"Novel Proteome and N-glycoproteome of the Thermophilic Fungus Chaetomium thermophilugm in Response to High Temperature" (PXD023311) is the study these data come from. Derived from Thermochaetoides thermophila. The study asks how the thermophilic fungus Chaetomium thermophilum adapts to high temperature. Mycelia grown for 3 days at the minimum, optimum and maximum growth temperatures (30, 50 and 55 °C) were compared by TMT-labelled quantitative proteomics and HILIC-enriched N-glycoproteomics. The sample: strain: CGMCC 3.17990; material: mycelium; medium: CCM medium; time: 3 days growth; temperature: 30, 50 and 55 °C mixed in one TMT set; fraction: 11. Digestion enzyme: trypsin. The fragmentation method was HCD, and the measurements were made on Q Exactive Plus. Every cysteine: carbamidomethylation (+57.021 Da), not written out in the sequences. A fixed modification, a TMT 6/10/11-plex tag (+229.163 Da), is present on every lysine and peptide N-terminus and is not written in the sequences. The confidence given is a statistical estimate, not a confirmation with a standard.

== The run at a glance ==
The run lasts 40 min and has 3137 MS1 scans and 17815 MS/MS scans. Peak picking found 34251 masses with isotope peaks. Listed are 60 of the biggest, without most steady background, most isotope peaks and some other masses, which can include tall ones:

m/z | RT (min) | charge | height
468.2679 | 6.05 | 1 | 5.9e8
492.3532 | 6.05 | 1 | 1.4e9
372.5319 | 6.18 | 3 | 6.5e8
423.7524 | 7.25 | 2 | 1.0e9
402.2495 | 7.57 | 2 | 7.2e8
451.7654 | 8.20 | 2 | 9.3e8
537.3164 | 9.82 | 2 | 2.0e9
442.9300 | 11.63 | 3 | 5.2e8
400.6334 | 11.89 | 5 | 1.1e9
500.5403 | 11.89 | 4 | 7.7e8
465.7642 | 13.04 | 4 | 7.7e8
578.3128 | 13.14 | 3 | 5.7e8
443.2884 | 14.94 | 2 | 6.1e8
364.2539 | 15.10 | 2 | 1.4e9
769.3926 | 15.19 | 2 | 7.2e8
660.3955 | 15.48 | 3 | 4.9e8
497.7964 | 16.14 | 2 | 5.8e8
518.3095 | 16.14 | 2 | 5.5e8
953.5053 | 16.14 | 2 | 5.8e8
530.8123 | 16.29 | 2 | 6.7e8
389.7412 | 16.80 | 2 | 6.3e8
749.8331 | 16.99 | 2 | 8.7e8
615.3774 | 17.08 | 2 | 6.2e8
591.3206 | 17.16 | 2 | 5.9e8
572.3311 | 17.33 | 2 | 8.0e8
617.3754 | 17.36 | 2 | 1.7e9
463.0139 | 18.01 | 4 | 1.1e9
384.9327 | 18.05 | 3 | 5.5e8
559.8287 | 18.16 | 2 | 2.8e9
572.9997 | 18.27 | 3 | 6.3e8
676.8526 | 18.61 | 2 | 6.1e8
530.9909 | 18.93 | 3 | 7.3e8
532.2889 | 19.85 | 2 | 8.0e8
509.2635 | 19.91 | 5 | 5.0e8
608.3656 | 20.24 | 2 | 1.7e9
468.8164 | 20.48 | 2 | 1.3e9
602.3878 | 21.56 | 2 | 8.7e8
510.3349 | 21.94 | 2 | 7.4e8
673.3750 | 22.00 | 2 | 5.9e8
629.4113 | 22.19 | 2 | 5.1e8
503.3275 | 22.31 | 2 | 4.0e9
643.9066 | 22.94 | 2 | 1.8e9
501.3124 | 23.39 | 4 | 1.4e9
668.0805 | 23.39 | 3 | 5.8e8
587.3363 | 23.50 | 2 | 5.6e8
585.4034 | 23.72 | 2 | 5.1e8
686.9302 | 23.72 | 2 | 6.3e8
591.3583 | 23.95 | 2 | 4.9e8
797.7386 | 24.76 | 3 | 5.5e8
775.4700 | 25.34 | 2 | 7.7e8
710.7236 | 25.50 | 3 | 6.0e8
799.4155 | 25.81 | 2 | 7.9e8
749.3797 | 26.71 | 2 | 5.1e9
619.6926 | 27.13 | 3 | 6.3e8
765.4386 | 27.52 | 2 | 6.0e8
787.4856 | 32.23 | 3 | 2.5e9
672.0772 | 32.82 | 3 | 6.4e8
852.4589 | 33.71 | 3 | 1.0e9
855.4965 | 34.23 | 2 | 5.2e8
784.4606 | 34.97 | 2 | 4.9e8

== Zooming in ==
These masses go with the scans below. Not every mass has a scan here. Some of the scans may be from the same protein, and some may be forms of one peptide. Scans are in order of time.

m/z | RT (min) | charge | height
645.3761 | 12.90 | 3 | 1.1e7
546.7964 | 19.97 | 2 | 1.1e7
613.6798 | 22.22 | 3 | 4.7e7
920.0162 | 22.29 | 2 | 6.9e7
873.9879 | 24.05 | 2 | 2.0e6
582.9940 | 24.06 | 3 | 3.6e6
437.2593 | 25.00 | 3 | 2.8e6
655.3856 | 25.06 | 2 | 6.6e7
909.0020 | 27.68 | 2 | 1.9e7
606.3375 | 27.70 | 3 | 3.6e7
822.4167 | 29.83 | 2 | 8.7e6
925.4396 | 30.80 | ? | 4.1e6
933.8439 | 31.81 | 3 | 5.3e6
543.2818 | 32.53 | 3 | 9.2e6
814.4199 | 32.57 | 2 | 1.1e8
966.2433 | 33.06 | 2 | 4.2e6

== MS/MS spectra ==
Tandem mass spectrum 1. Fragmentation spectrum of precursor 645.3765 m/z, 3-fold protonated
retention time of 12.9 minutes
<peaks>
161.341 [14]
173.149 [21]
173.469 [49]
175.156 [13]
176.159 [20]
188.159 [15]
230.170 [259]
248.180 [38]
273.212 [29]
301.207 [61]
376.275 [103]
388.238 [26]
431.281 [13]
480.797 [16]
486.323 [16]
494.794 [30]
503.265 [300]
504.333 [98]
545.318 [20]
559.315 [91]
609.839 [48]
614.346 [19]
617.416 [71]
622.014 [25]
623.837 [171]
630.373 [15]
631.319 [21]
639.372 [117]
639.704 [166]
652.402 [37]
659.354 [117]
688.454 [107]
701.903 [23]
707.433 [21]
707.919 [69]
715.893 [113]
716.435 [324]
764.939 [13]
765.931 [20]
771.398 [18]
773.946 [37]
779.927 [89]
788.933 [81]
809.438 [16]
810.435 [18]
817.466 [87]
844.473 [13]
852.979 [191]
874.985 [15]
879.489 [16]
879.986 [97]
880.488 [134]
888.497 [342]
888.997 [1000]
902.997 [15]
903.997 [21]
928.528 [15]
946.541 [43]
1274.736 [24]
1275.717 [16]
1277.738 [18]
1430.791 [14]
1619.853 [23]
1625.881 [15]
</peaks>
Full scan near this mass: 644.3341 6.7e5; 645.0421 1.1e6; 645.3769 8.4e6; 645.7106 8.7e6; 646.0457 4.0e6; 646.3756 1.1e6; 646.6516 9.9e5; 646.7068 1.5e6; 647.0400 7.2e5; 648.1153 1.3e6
Proposed peptide: ASDQKEEALQK
Confidence: 99%
Identified fragments:
716.435,y8^2
503.265,b3
230.170,tag ion
623.837,b7^2
639.704,precursor-17^3
659.354,b8^2
639.372,precursor-18^3
715.893,b9^2
688.454,y4
376.275,y1
504.333,y2
559.315,b6^2
779.927,b10^2
817.466,y10^2
617.416,y3
707.919,y8-17^2
301.207,b1
946.541,y6
773.946,y9^2
652.402,y7^2
494.794,b5^2
273.212,a1
388.238,b2
631.319,b4
486.323,y2-18
928.528,y6-18
1430.791,b9
764.939,y9-18^2

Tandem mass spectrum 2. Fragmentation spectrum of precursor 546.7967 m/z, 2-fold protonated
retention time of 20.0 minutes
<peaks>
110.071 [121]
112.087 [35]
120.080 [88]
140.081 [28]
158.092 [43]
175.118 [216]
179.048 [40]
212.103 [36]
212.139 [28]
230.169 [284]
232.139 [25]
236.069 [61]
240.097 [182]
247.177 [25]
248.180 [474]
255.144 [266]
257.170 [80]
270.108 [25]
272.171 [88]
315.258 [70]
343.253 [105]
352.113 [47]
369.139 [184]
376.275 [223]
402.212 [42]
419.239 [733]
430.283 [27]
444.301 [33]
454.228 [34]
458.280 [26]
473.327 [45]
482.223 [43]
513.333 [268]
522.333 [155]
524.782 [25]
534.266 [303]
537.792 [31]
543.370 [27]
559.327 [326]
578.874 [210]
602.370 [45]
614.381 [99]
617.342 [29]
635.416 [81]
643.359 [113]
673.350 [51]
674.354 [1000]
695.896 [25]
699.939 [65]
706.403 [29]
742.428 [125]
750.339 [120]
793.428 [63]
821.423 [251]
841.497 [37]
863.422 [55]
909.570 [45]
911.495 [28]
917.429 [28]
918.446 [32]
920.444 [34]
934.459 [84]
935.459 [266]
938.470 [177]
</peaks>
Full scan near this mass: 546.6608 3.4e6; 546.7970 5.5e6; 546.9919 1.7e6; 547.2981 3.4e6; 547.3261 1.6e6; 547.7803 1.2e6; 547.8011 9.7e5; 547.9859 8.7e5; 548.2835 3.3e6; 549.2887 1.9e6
Proposed peptide: ITDDFPR
Confidence: 99%
Identified fragments:
674.354,b4
419.239,y3
559.327,b3
534.266,y4
230.169,tag ion
255.144,y2-17
821.423,b5
175.118,y1
750.339,y6
343.253,b1
272.171,y2
120.080,imm(F)
315.258,a1
793.428,a5
158.092,y1-17
402.212,y3-17
112.087,imm(R-17)
444.301,b2
537.792,precursor-18^2

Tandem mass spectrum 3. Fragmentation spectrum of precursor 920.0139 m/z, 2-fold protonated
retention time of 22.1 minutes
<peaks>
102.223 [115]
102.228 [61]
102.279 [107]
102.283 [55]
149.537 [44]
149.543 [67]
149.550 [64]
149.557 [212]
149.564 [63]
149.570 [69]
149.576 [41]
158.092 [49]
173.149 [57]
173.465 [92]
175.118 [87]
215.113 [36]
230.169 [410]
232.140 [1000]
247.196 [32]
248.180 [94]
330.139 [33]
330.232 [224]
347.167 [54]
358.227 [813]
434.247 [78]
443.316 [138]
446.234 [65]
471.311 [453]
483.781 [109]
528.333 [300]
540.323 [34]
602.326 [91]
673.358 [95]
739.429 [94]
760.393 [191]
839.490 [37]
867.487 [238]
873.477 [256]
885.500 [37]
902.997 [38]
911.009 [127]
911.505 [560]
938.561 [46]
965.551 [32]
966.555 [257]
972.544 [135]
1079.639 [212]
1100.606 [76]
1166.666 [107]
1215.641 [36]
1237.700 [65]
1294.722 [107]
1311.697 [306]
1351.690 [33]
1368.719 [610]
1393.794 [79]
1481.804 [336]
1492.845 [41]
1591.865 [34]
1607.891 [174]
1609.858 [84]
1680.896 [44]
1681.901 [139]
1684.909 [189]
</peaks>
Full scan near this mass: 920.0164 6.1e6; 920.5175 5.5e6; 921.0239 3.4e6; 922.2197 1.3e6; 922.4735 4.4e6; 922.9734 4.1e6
Proposed peptide: QLGPNQVLSAGVVDGR
Confidence: 99%
Identified fragments:
232.140,y2
358.227,b1
1368.719,y14
911.505,precursor-17^2
471.311,b2
230.169,tag ion
1481.804,y15
1311.697,y13
528.333,b3
966.555,b7
873.477,y9
867.487,b6
330.232,a1
1079.639,b8
760.393,y8
1607.891,b14
443.316,a2
972.544,y10
911.009,precursor-18^2
1166.666,b9
1294.722,b11
673.358,y7
739.429,b5
602.326,y6
175.118,y1
1393.794,b12
1100.606,y11
1237.700,b10
446.234,y4
347.167,y3
158.092,y1-17
938.561,a7
839.490,a6
215.113,y2-17
1351.690,y14-17
330.139,y3-17

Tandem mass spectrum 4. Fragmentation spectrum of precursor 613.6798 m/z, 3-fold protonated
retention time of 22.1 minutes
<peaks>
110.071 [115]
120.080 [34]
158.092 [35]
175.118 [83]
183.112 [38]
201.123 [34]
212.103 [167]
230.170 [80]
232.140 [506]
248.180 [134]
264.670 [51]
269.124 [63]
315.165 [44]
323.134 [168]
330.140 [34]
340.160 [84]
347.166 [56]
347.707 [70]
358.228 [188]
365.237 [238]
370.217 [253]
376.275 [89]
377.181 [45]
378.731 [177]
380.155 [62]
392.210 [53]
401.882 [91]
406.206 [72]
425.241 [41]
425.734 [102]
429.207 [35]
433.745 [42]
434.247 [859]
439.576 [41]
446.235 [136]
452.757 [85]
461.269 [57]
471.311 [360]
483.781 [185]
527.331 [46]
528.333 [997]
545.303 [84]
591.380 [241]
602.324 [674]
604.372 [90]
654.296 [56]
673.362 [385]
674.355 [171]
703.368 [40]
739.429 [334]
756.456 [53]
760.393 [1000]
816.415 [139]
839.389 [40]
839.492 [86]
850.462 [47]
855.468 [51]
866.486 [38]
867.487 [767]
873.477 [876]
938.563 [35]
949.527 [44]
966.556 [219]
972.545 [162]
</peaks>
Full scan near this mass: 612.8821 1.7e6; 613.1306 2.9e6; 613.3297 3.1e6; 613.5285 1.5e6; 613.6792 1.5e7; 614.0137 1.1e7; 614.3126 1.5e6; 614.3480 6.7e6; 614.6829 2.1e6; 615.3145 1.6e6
Same neutral mass as scan 3, in a different charge state and at about the same time. The peaks in common include that scan's y2, y3, y4, y6, y7, y8, y9 and y10.
Proposed peptide: QLGPNQVLSAGVVDGR
Confidence: 99%
Identified fragments:
760.393,y8
528.333,b3
873.477,y9
867.487,b6
602.324,y6
232.140,y2
673.362,y7
471.311,b2
739.429,b5
966.556,b7
358.228,b1
212.103,int. PN
972.545,y10
446.235,y4
839.492,a6
340.160,int. PNQ
545.303,y5
175.118,y1
230.170,tag ion
269.124,int. GPN
347.166,y3
855.468,y9-18
850.462,b6-17
315.165,int. SAGV
949.527,b7-17
183.112,int. LS-18
158.092,y1-17
429.207,y4-17
938.563,a7
201.123,int. LS
330.140,y3-17

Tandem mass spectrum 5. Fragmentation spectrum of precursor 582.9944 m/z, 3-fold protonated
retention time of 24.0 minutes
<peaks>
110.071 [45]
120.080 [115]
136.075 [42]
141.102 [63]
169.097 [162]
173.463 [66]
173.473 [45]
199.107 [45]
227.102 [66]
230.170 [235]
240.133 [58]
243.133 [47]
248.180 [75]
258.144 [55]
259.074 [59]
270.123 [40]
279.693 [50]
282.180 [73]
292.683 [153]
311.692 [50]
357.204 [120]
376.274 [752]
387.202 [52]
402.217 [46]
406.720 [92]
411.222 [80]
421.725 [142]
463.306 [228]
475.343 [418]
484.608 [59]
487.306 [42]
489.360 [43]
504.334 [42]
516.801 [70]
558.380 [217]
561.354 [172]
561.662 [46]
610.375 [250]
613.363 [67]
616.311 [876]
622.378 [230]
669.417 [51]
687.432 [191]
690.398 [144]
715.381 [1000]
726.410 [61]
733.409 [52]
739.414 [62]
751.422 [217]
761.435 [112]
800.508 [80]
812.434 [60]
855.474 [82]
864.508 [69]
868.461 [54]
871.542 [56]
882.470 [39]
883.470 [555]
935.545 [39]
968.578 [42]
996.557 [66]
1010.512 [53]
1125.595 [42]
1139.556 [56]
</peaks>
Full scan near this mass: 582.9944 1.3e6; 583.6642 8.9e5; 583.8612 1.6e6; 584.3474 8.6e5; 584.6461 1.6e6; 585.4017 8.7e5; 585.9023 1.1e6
Proposed peptide: GDVDVPALEM(+15.99)VK
Confidence: 99%
Identified fragments:
715.381,b5
616.311,b4
376.274,y1
883.470,b7
475.343,y2
230.170,tag ion
622.378,y3
751.422,y4
558.380,y3-64
169.097,int. PA
855.474,a7
411.222,int. VDVP
800.508,y5-64
282.180,int. PAL
516.801,y7^2
864.508,y5
996.557,b8
141.102,int. PA-28
812.434,b6
871.542,y6-64
733.409,y4-18
279.693,y3-64^2
311.692,y3^2
243.133,int. LE
402.217,b2
561.662,precursor-64^3
1125.595,b9
935.545,y6

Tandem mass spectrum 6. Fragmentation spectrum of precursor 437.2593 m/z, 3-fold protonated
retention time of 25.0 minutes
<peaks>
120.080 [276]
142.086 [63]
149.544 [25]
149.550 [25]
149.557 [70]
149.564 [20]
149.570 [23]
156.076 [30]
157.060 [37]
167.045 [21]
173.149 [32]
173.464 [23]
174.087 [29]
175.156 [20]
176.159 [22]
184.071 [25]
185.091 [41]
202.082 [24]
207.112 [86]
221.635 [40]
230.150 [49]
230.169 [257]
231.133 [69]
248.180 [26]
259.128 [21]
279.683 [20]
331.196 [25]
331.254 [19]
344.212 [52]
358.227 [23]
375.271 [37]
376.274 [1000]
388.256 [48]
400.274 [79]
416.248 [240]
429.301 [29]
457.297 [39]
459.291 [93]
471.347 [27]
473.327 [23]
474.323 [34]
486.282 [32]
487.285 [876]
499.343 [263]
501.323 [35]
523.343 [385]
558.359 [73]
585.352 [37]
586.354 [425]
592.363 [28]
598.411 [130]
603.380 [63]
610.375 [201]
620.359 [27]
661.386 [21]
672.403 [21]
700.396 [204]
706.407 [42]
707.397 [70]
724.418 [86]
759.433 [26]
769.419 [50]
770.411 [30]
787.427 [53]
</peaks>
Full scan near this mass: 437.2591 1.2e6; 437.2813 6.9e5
Proposed peptide: WAVNSFK
Confidence: 99%
Identified fragments:
376.274,y1
487.285,b2
586.354,b3
523.343,y2
120.080,imm(F)
230.169,tag ion
416.248,b1
700.396,b4
610.375,y3
459.291,a2
724.418,y4
558.359,a3
707.397,y4-17
787.427,b5
769.419,b5-18
388.256,a1
706.407,y4-18
174.087,int. NS-28
592.363,y3-18
759.433,a5
184.071,int. NS-18
202.082,int. NS
672.403,a4

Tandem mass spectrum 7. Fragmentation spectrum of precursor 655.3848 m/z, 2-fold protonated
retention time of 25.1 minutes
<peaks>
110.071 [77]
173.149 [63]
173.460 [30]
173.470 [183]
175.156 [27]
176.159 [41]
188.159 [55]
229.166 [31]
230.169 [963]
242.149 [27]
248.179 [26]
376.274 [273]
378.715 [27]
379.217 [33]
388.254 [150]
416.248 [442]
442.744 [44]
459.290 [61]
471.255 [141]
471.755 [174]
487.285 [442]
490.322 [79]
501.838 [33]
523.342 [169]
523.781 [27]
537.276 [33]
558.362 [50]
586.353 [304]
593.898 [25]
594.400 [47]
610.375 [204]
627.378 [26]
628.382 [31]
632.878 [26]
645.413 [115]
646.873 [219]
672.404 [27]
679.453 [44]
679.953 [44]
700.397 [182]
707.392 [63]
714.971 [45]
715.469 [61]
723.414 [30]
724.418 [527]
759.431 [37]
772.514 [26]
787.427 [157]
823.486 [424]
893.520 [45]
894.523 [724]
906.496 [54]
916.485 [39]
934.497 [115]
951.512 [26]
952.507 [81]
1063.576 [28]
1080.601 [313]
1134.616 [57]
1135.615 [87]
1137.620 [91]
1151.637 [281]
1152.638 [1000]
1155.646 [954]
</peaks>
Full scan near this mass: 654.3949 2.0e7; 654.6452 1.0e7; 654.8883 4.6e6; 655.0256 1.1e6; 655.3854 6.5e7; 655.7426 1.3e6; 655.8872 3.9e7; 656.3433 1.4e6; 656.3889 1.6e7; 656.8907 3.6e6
Same neutral mass as scan 6, in a different charge state and at about the same time. The peaks in common include scan 6's b2, b3, b4, b5, y1, y2, y3 and y4.
Proposed peptide: WAVNSFK
Confidence: 99%
Identified fragments:
230.169,tag ion
894.523,y6
724.418,y4
416.248,b1
487.285,b2
823.486,y5
586.353,b3
376.274,y1
646.873,precursor-17^2
610.375,y3
700.397,b4
523.342,y2
787.427,b5
388.254,a1
934.497,b6
707.392,y4-17
459.290,a2
906.496,a6
558.362,a3
916.485,b6-18
759.431,a5
672.404,a4

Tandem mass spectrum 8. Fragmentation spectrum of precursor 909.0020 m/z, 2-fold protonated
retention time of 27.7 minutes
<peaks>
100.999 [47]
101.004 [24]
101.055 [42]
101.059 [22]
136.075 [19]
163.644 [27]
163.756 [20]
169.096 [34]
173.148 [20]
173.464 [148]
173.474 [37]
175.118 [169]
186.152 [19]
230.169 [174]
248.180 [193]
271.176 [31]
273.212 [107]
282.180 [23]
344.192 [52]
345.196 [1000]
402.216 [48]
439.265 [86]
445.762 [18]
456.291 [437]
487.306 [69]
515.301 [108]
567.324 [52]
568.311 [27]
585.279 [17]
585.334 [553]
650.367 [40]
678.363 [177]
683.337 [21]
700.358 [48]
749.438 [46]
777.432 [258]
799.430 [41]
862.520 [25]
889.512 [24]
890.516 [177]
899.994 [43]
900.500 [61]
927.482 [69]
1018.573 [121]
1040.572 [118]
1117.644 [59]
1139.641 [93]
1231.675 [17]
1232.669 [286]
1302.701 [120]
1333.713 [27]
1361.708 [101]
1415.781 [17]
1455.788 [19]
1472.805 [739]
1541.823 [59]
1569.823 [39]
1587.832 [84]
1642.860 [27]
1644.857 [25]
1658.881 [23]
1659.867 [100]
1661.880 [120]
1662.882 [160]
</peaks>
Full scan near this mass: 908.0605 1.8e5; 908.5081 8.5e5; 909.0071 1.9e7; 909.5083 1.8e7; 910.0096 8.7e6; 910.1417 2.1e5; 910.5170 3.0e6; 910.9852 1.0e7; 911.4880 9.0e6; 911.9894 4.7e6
Proposed peptide: N(+0.98)GIYVIQVDEPALR
Confidence: 99%
Identified fragments:
345.196,b1
1472.805,y13
585.334,y5
456.291,y4
1232.669,b9
777.432,b5
678.363,b4
890.516,b6
230.169,tag ion
175.118,y1
1018.573,b7
1302.701,y11
1040.572,y9
515.301,b3
1361.708,b10
1139.641,y10
439.265,y4-17
927.482,y8
487.306,a3
900.500,precursor-18^2 M+1
1117.644,b8
567.324,y5-18
700.358,y6
402.216,b2
749.438,a5
899.994,precursor-18^2
799.430,y7
650.367,a4
169.096,int. PA
271.176,y2-17
1333.713,a10
568.311,y5-17
862.520,a6
282.180,int. PAL
683.337,y6-17
1455.788,y13-17
136.075,imm(Y)
1415.781,y12

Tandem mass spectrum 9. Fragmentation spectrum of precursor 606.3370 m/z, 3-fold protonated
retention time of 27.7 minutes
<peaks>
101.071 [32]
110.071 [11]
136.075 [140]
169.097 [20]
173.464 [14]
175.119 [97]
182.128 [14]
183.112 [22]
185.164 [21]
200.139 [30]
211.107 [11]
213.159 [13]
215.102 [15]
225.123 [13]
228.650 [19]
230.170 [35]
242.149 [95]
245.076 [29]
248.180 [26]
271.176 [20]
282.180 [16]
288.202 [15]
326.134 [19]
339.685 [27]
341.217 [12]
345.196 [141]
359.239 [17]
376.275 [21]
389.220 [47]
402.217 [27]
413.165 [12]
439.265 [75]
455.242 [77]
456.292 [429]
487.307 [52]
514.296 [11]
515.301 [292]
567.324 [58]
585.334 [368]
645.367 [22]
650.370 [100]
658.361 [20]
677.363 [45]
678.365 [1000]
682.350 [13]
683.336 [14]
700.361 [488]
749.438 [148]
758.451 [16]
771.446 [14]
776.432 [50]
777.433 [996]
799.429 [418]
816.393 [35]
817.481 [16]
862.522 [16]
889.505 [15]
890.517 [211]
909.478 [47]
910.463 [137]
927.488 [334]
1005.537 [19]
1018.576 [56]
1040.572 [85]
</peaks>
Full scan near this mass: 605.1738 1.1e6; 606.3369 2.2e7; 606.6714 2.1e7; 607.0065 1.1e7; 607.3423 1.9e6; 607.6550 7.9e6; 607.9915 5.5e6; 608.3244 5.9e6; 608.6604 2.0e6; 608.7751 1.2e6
The same neutral mass as scan 8, at another charge and at about the same time. Recurring here: that scan's b7, y1, y4, y5, y6, y7, y8 and y9.
Proposed peptide: N(+0.98)GIYVIQVDEPALR
Confidence: 99%
Identified fragments:
678.365,b4
777.433,b5
700.361,y6
456.292,y4
799.429,y7
585.334,y5
927.488,y8
515.301,b3
890.517,b6
749.438,a5
345.196,b1
136.075,imm(Y)
910.463,y8-17
650.370,a4
175.119,y1
242.149,int. IQ
1040.572,y9
455.242,y8-18^2
439.265,y4-17
567.324,y5-18
1018.576,b7
487.307,a3
909.478,y8-18
230.170,tag ion
101.071,imm(Q)
245.076,int. DE
402.217,b2
185.164,int. VI-28
271.176,y2-17
169.097,int. PA
228.650,y4^2
359.239,y3
862.522,a6
282.180,int. PAL
288.202,y2
215.102,int. VD
683.336,y6-17
213.159,int. VI
682.350,y6-18
341.217,int. VIQ
413.165,int. DEPA

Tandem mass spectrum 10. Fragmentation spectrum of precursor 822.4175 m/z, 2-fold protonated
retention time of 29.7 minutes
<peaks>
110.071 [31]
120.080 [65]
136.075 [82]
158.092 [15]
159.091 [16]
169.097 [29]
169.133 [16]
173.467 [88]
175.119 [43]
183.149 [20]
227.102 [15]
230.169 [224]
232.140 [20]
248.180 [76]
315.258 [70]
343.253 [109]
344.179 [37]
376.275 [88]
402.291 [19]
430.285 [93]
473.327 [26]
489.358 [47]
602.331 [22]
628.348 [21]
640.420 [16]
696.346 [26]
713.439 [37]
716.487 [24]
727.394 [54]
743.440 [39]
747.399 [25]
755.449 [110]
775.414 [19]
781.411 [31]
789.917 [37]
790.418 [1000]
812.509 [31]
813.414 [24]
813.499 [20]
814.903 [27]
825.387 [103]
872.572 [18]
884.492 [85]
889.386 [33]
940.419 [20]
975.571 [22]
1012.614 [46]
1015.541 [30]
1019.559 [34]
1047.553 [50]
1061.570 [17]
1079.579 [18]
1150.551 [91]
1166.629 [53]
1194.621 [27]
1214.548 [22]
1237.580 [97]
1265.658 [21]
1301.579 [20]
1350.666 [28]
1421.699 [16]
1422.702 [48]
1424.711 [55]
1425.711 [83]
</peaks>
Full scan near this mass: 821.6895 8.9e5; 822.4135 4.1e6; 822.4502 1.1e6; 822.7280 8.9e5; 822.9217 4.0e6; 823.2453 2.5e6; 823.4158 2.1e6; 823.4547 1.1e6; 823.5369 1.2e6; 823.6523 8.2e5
Proposed peptide: LSPLDEYFAM(+15.99)GR
Confidence: 99%
Identified fragments:
790.418,precursor-64^2
230.169,tag ion
755.449,b5
343.253,b1
825.387,y7-64
1237.580,y11-64
430.285,b2
1150.551,y10-64
884.492,b6
136.075,imm(Y)
315.258,a1
120.080,imm(F)
1166.629,a8
1047.553,b7
175.119,y1
1019.559,a7
889.386,y7
1194.621,b8
696.346,y6-64
813.414,precursor-18^2
1214.548,y10
1265.658,b9
1301.579,y11
232.140,y2
940.419,y8-64
402.291,a2
640.420,b4
158.092,y1-17

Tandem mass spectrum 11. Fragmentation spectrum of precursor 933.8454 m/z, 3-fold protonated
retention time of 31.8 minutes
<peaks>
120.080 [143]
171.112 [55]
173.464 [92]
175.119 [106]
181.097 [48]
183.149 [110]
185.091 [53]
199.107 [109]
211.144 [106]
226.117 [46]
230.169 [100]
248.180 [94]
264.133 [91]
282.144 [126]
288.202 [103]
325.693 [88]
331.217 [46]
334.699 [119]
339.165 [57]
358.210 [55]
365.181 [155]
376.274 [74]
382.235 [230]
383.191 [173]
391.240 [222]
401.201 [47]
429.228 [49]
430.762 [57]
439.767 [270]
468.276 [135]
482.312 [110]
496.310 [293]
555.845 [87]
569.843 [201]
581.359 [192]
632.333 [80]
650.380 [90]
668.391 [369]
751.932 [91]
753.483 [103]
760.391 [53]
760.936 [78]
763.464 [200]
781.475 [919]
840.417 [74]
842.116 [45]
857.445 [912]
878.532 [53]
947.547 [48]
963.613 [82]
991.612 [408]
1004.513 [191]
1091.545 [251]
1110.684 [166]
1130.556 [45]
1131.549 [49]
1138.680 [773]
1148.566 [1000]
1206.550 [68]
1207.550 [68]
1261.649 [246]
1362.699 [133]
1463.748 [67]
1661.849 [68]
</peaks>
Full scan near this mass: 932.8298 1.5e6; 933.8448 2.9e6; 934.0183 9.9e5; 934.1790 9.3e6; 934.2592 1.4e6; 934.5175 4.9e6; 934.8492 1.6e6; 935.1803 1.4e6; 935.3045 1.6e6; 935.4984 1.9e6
Proposed peptide: THLSLPLFPTTTIGSFPQTNEIR
Confidence: 99%
Identified fragments:
1148.566,y10
781.475,b5
857.445,y7
1138.680,b8
991.612,b7
668.391,b4
496.310,b7^2
439.767,b6^2
1091.545,y9
1261.649,y11
382.235,b5-18^2
391.240,b5^2
569.843,b8^2
763.464,b5-18
581.359,b3
1004.513,y8
1110.684,a8
120.080,imm(F)
468.276,b2
1362.699,y12
334.699,b4^2
183.149,int. LP-28
199.107,int. PT
175.119,y1
211.144,int. LP
753.483,a5
288.202,y2
230.169,tag ion
650.380,b4-18
325.693,b4-18^2
963.613,a7
632.333,y5
760.936,b12-18^2
840.417,y7-17
1661.849,y15
1463.748,y13
430.762,b6-18^2
358.210,int. PLF
171.112,int. IG
878.532,b6
760.391,y6
429.228,y7^2
1131.549,y10-17
181.097,int. PT-18
401.201,int. PTTT
331.217,b1
226.117,int. PQ
1130.556,y10-18

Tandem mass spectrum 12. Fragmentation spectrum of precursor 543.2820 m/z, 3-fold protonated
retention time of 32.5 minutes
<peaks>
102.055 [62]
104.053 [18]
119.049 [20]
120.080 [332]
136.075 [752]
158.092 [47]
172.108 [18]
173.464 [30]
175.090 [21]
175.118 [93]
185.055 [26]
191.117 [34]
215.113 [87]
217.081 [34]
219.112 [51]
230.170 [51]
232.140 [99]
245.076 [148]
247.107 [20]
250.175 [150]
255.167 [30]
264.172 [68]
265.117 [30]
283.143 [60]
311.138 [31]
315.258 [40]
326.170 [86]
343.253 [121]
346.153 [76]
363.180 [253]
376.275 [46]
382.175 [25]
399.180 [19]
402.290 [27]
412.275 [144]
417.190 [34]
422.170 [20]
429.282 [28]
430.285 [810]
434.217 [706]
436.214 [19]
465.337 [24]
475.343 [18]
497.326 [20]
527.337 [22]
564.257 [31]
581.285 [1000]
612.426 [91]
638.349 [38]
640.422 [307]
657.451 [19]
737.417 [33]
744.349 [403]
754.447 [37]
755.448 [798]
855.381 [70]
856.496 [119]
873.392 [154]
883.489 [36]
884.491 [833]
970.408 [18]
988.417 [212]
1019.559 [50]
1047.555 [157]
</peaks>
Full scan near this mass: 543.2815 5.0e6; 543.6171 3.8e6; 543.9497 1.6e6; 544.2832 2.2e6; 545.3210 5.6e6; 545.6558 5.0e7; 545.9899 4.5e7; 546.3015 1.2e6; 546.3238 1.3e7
Compared with scan 10, this peptide measures about 16.00 Da lighter. Recurring here: that scan's b1, b2, b4, b5, b6, b7, y1 and y2. Shifted by that mass: that scan's y7 to 873.392.
Proposed peptide: LSPLDEYFAMGR
Confidence: 99%
Identified fragments:
581.285,y5
884.491,b6
430.285,b2
755.448,b5
136.075,imm(Y)
434.217,y4
744.349,y6
120.080,imm(F)
640.422,b4
363.180,y3
988.417,y8
1047.555,b7
873.392,y7
245.076,int. DE
412.275,b2-18
343.253,b1
856.496,a6
232.140,y2
175.118,y1
612.426,a4
215.113,y2-17
326.170,int. PLD
346.153,y3-17
855.381,y7-18
102.055,imm(E)
283.143,int. YF-28
230.170,tag ion
219.112,int. FA
1019.559,a7
158.092,y1-17
315.258,a1
191.117,int. FA-28
217.081,int. DE-28
417.190,y4-17
311.138,int. YF
564.257,y5-17
402.290,a2
382.175,int. YFA
527.337,b3
104.053,imm(M)
970.408,y8-18

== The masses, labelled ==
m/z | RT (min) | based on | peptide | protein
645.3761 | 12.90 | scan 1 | ASDQKEEALQK | Transcription factor BYE1 (G0SEK8)
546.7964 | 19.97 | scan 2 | ITDDFPR | Transcription factor BYE1 (G0SEK8)
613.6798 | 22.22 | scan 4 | QLGPNQVLSAGVVDGR | 5-methyltetrahydropteroyltriglutamate--homocysteine S-methyltransferase (G0S4R4)
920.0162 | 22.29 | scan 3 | QLGPNQVLSAGVVDGR | 5-methyltetrahydropteroyltriglutamate--homocysteine S-methyltransferase (G0S4R4)
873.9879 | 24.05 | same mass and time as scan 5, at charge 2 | GDVDVPALEM(+15.99)VK | 5-methyltetrahydropteroyltriglutamate--homocysteine S-methyltransferase (G0S4R4)
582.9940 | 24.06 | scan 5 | GDVDVPALEM(+15.99)VK | 5-methyltetrahydropteroyltriglutamate--homocysteine S-methyltransferase (G0S4R4)
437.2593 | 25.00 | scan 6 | WAVNSFK | 5-methyltetrahydropteroyltriglutamate--homocysteine S-methyltransferase (G0S4R4)
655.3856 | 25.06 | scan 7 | WAVNSFK | 5-methyltetrahydropteroyltriglutamate--homocysteine S-methyltransferase (G0S4R4)
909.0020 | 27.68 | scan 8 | N(+0.98)GIYVIQVDEPALR | 5-methyltetrahydropteroyltriglutamate--homocysteine S-methyltransferase (G0S4R4)
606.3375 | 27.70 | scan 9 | N(+0.98)GIYVIQVDEPALR | 5-methyltetrahydropteroyltriglutamate--homocysteine S-methyltransferase (G0S4R4)
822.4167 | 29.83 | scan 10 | LSPLDEYFAM(+15.99)GR | 5-methyltetrahydropteroyltriglutamate--homocysteine S-methyltransferase (G0S4R4)
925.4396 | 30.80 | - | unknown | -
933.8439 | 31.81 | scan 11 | THLSLPLFPTTTIGSFPQTNEIR | 5-methyltetrahydropteroyltriglutamate--homocysteine S-methyltransferase (G0S4R4)
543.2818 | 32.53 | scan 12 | LSPLDEYFAMGR | 5-methyltetrahydropteroyltriglutamate--homocysteine S-methyltransferase (G0S4R4)
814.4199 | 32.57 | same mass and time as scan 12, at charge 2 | LSPLDEYFAMGR | 5-methyltetrahydropteroyltriglutamate--homocysteine S-methyltransferase (G0S4R4)
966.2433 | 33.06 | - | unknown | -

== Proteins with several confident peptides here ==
- Scans 1 and 2: 2 peptides of Transcription factor BYE1 (CTHT_0064100, G0SEK8, Chaetomium thermophilum). These scans cover residues 211-221 and 430-436 of its 1079 residues.
- Scans 3, 4, 5, 6, 7, 8, 9, 10, 11 and 12: 6 peptides of 5-methyltetrahydropteroyltriglutamate--homocysteine S-methyltransferase (CTHT_0023250, G0S4R4, Chaetomium thermophilum). These scans cover residues 88-99, 104-115, 284-299, 429-451, 601-614 and 631-637 of its 769 residues.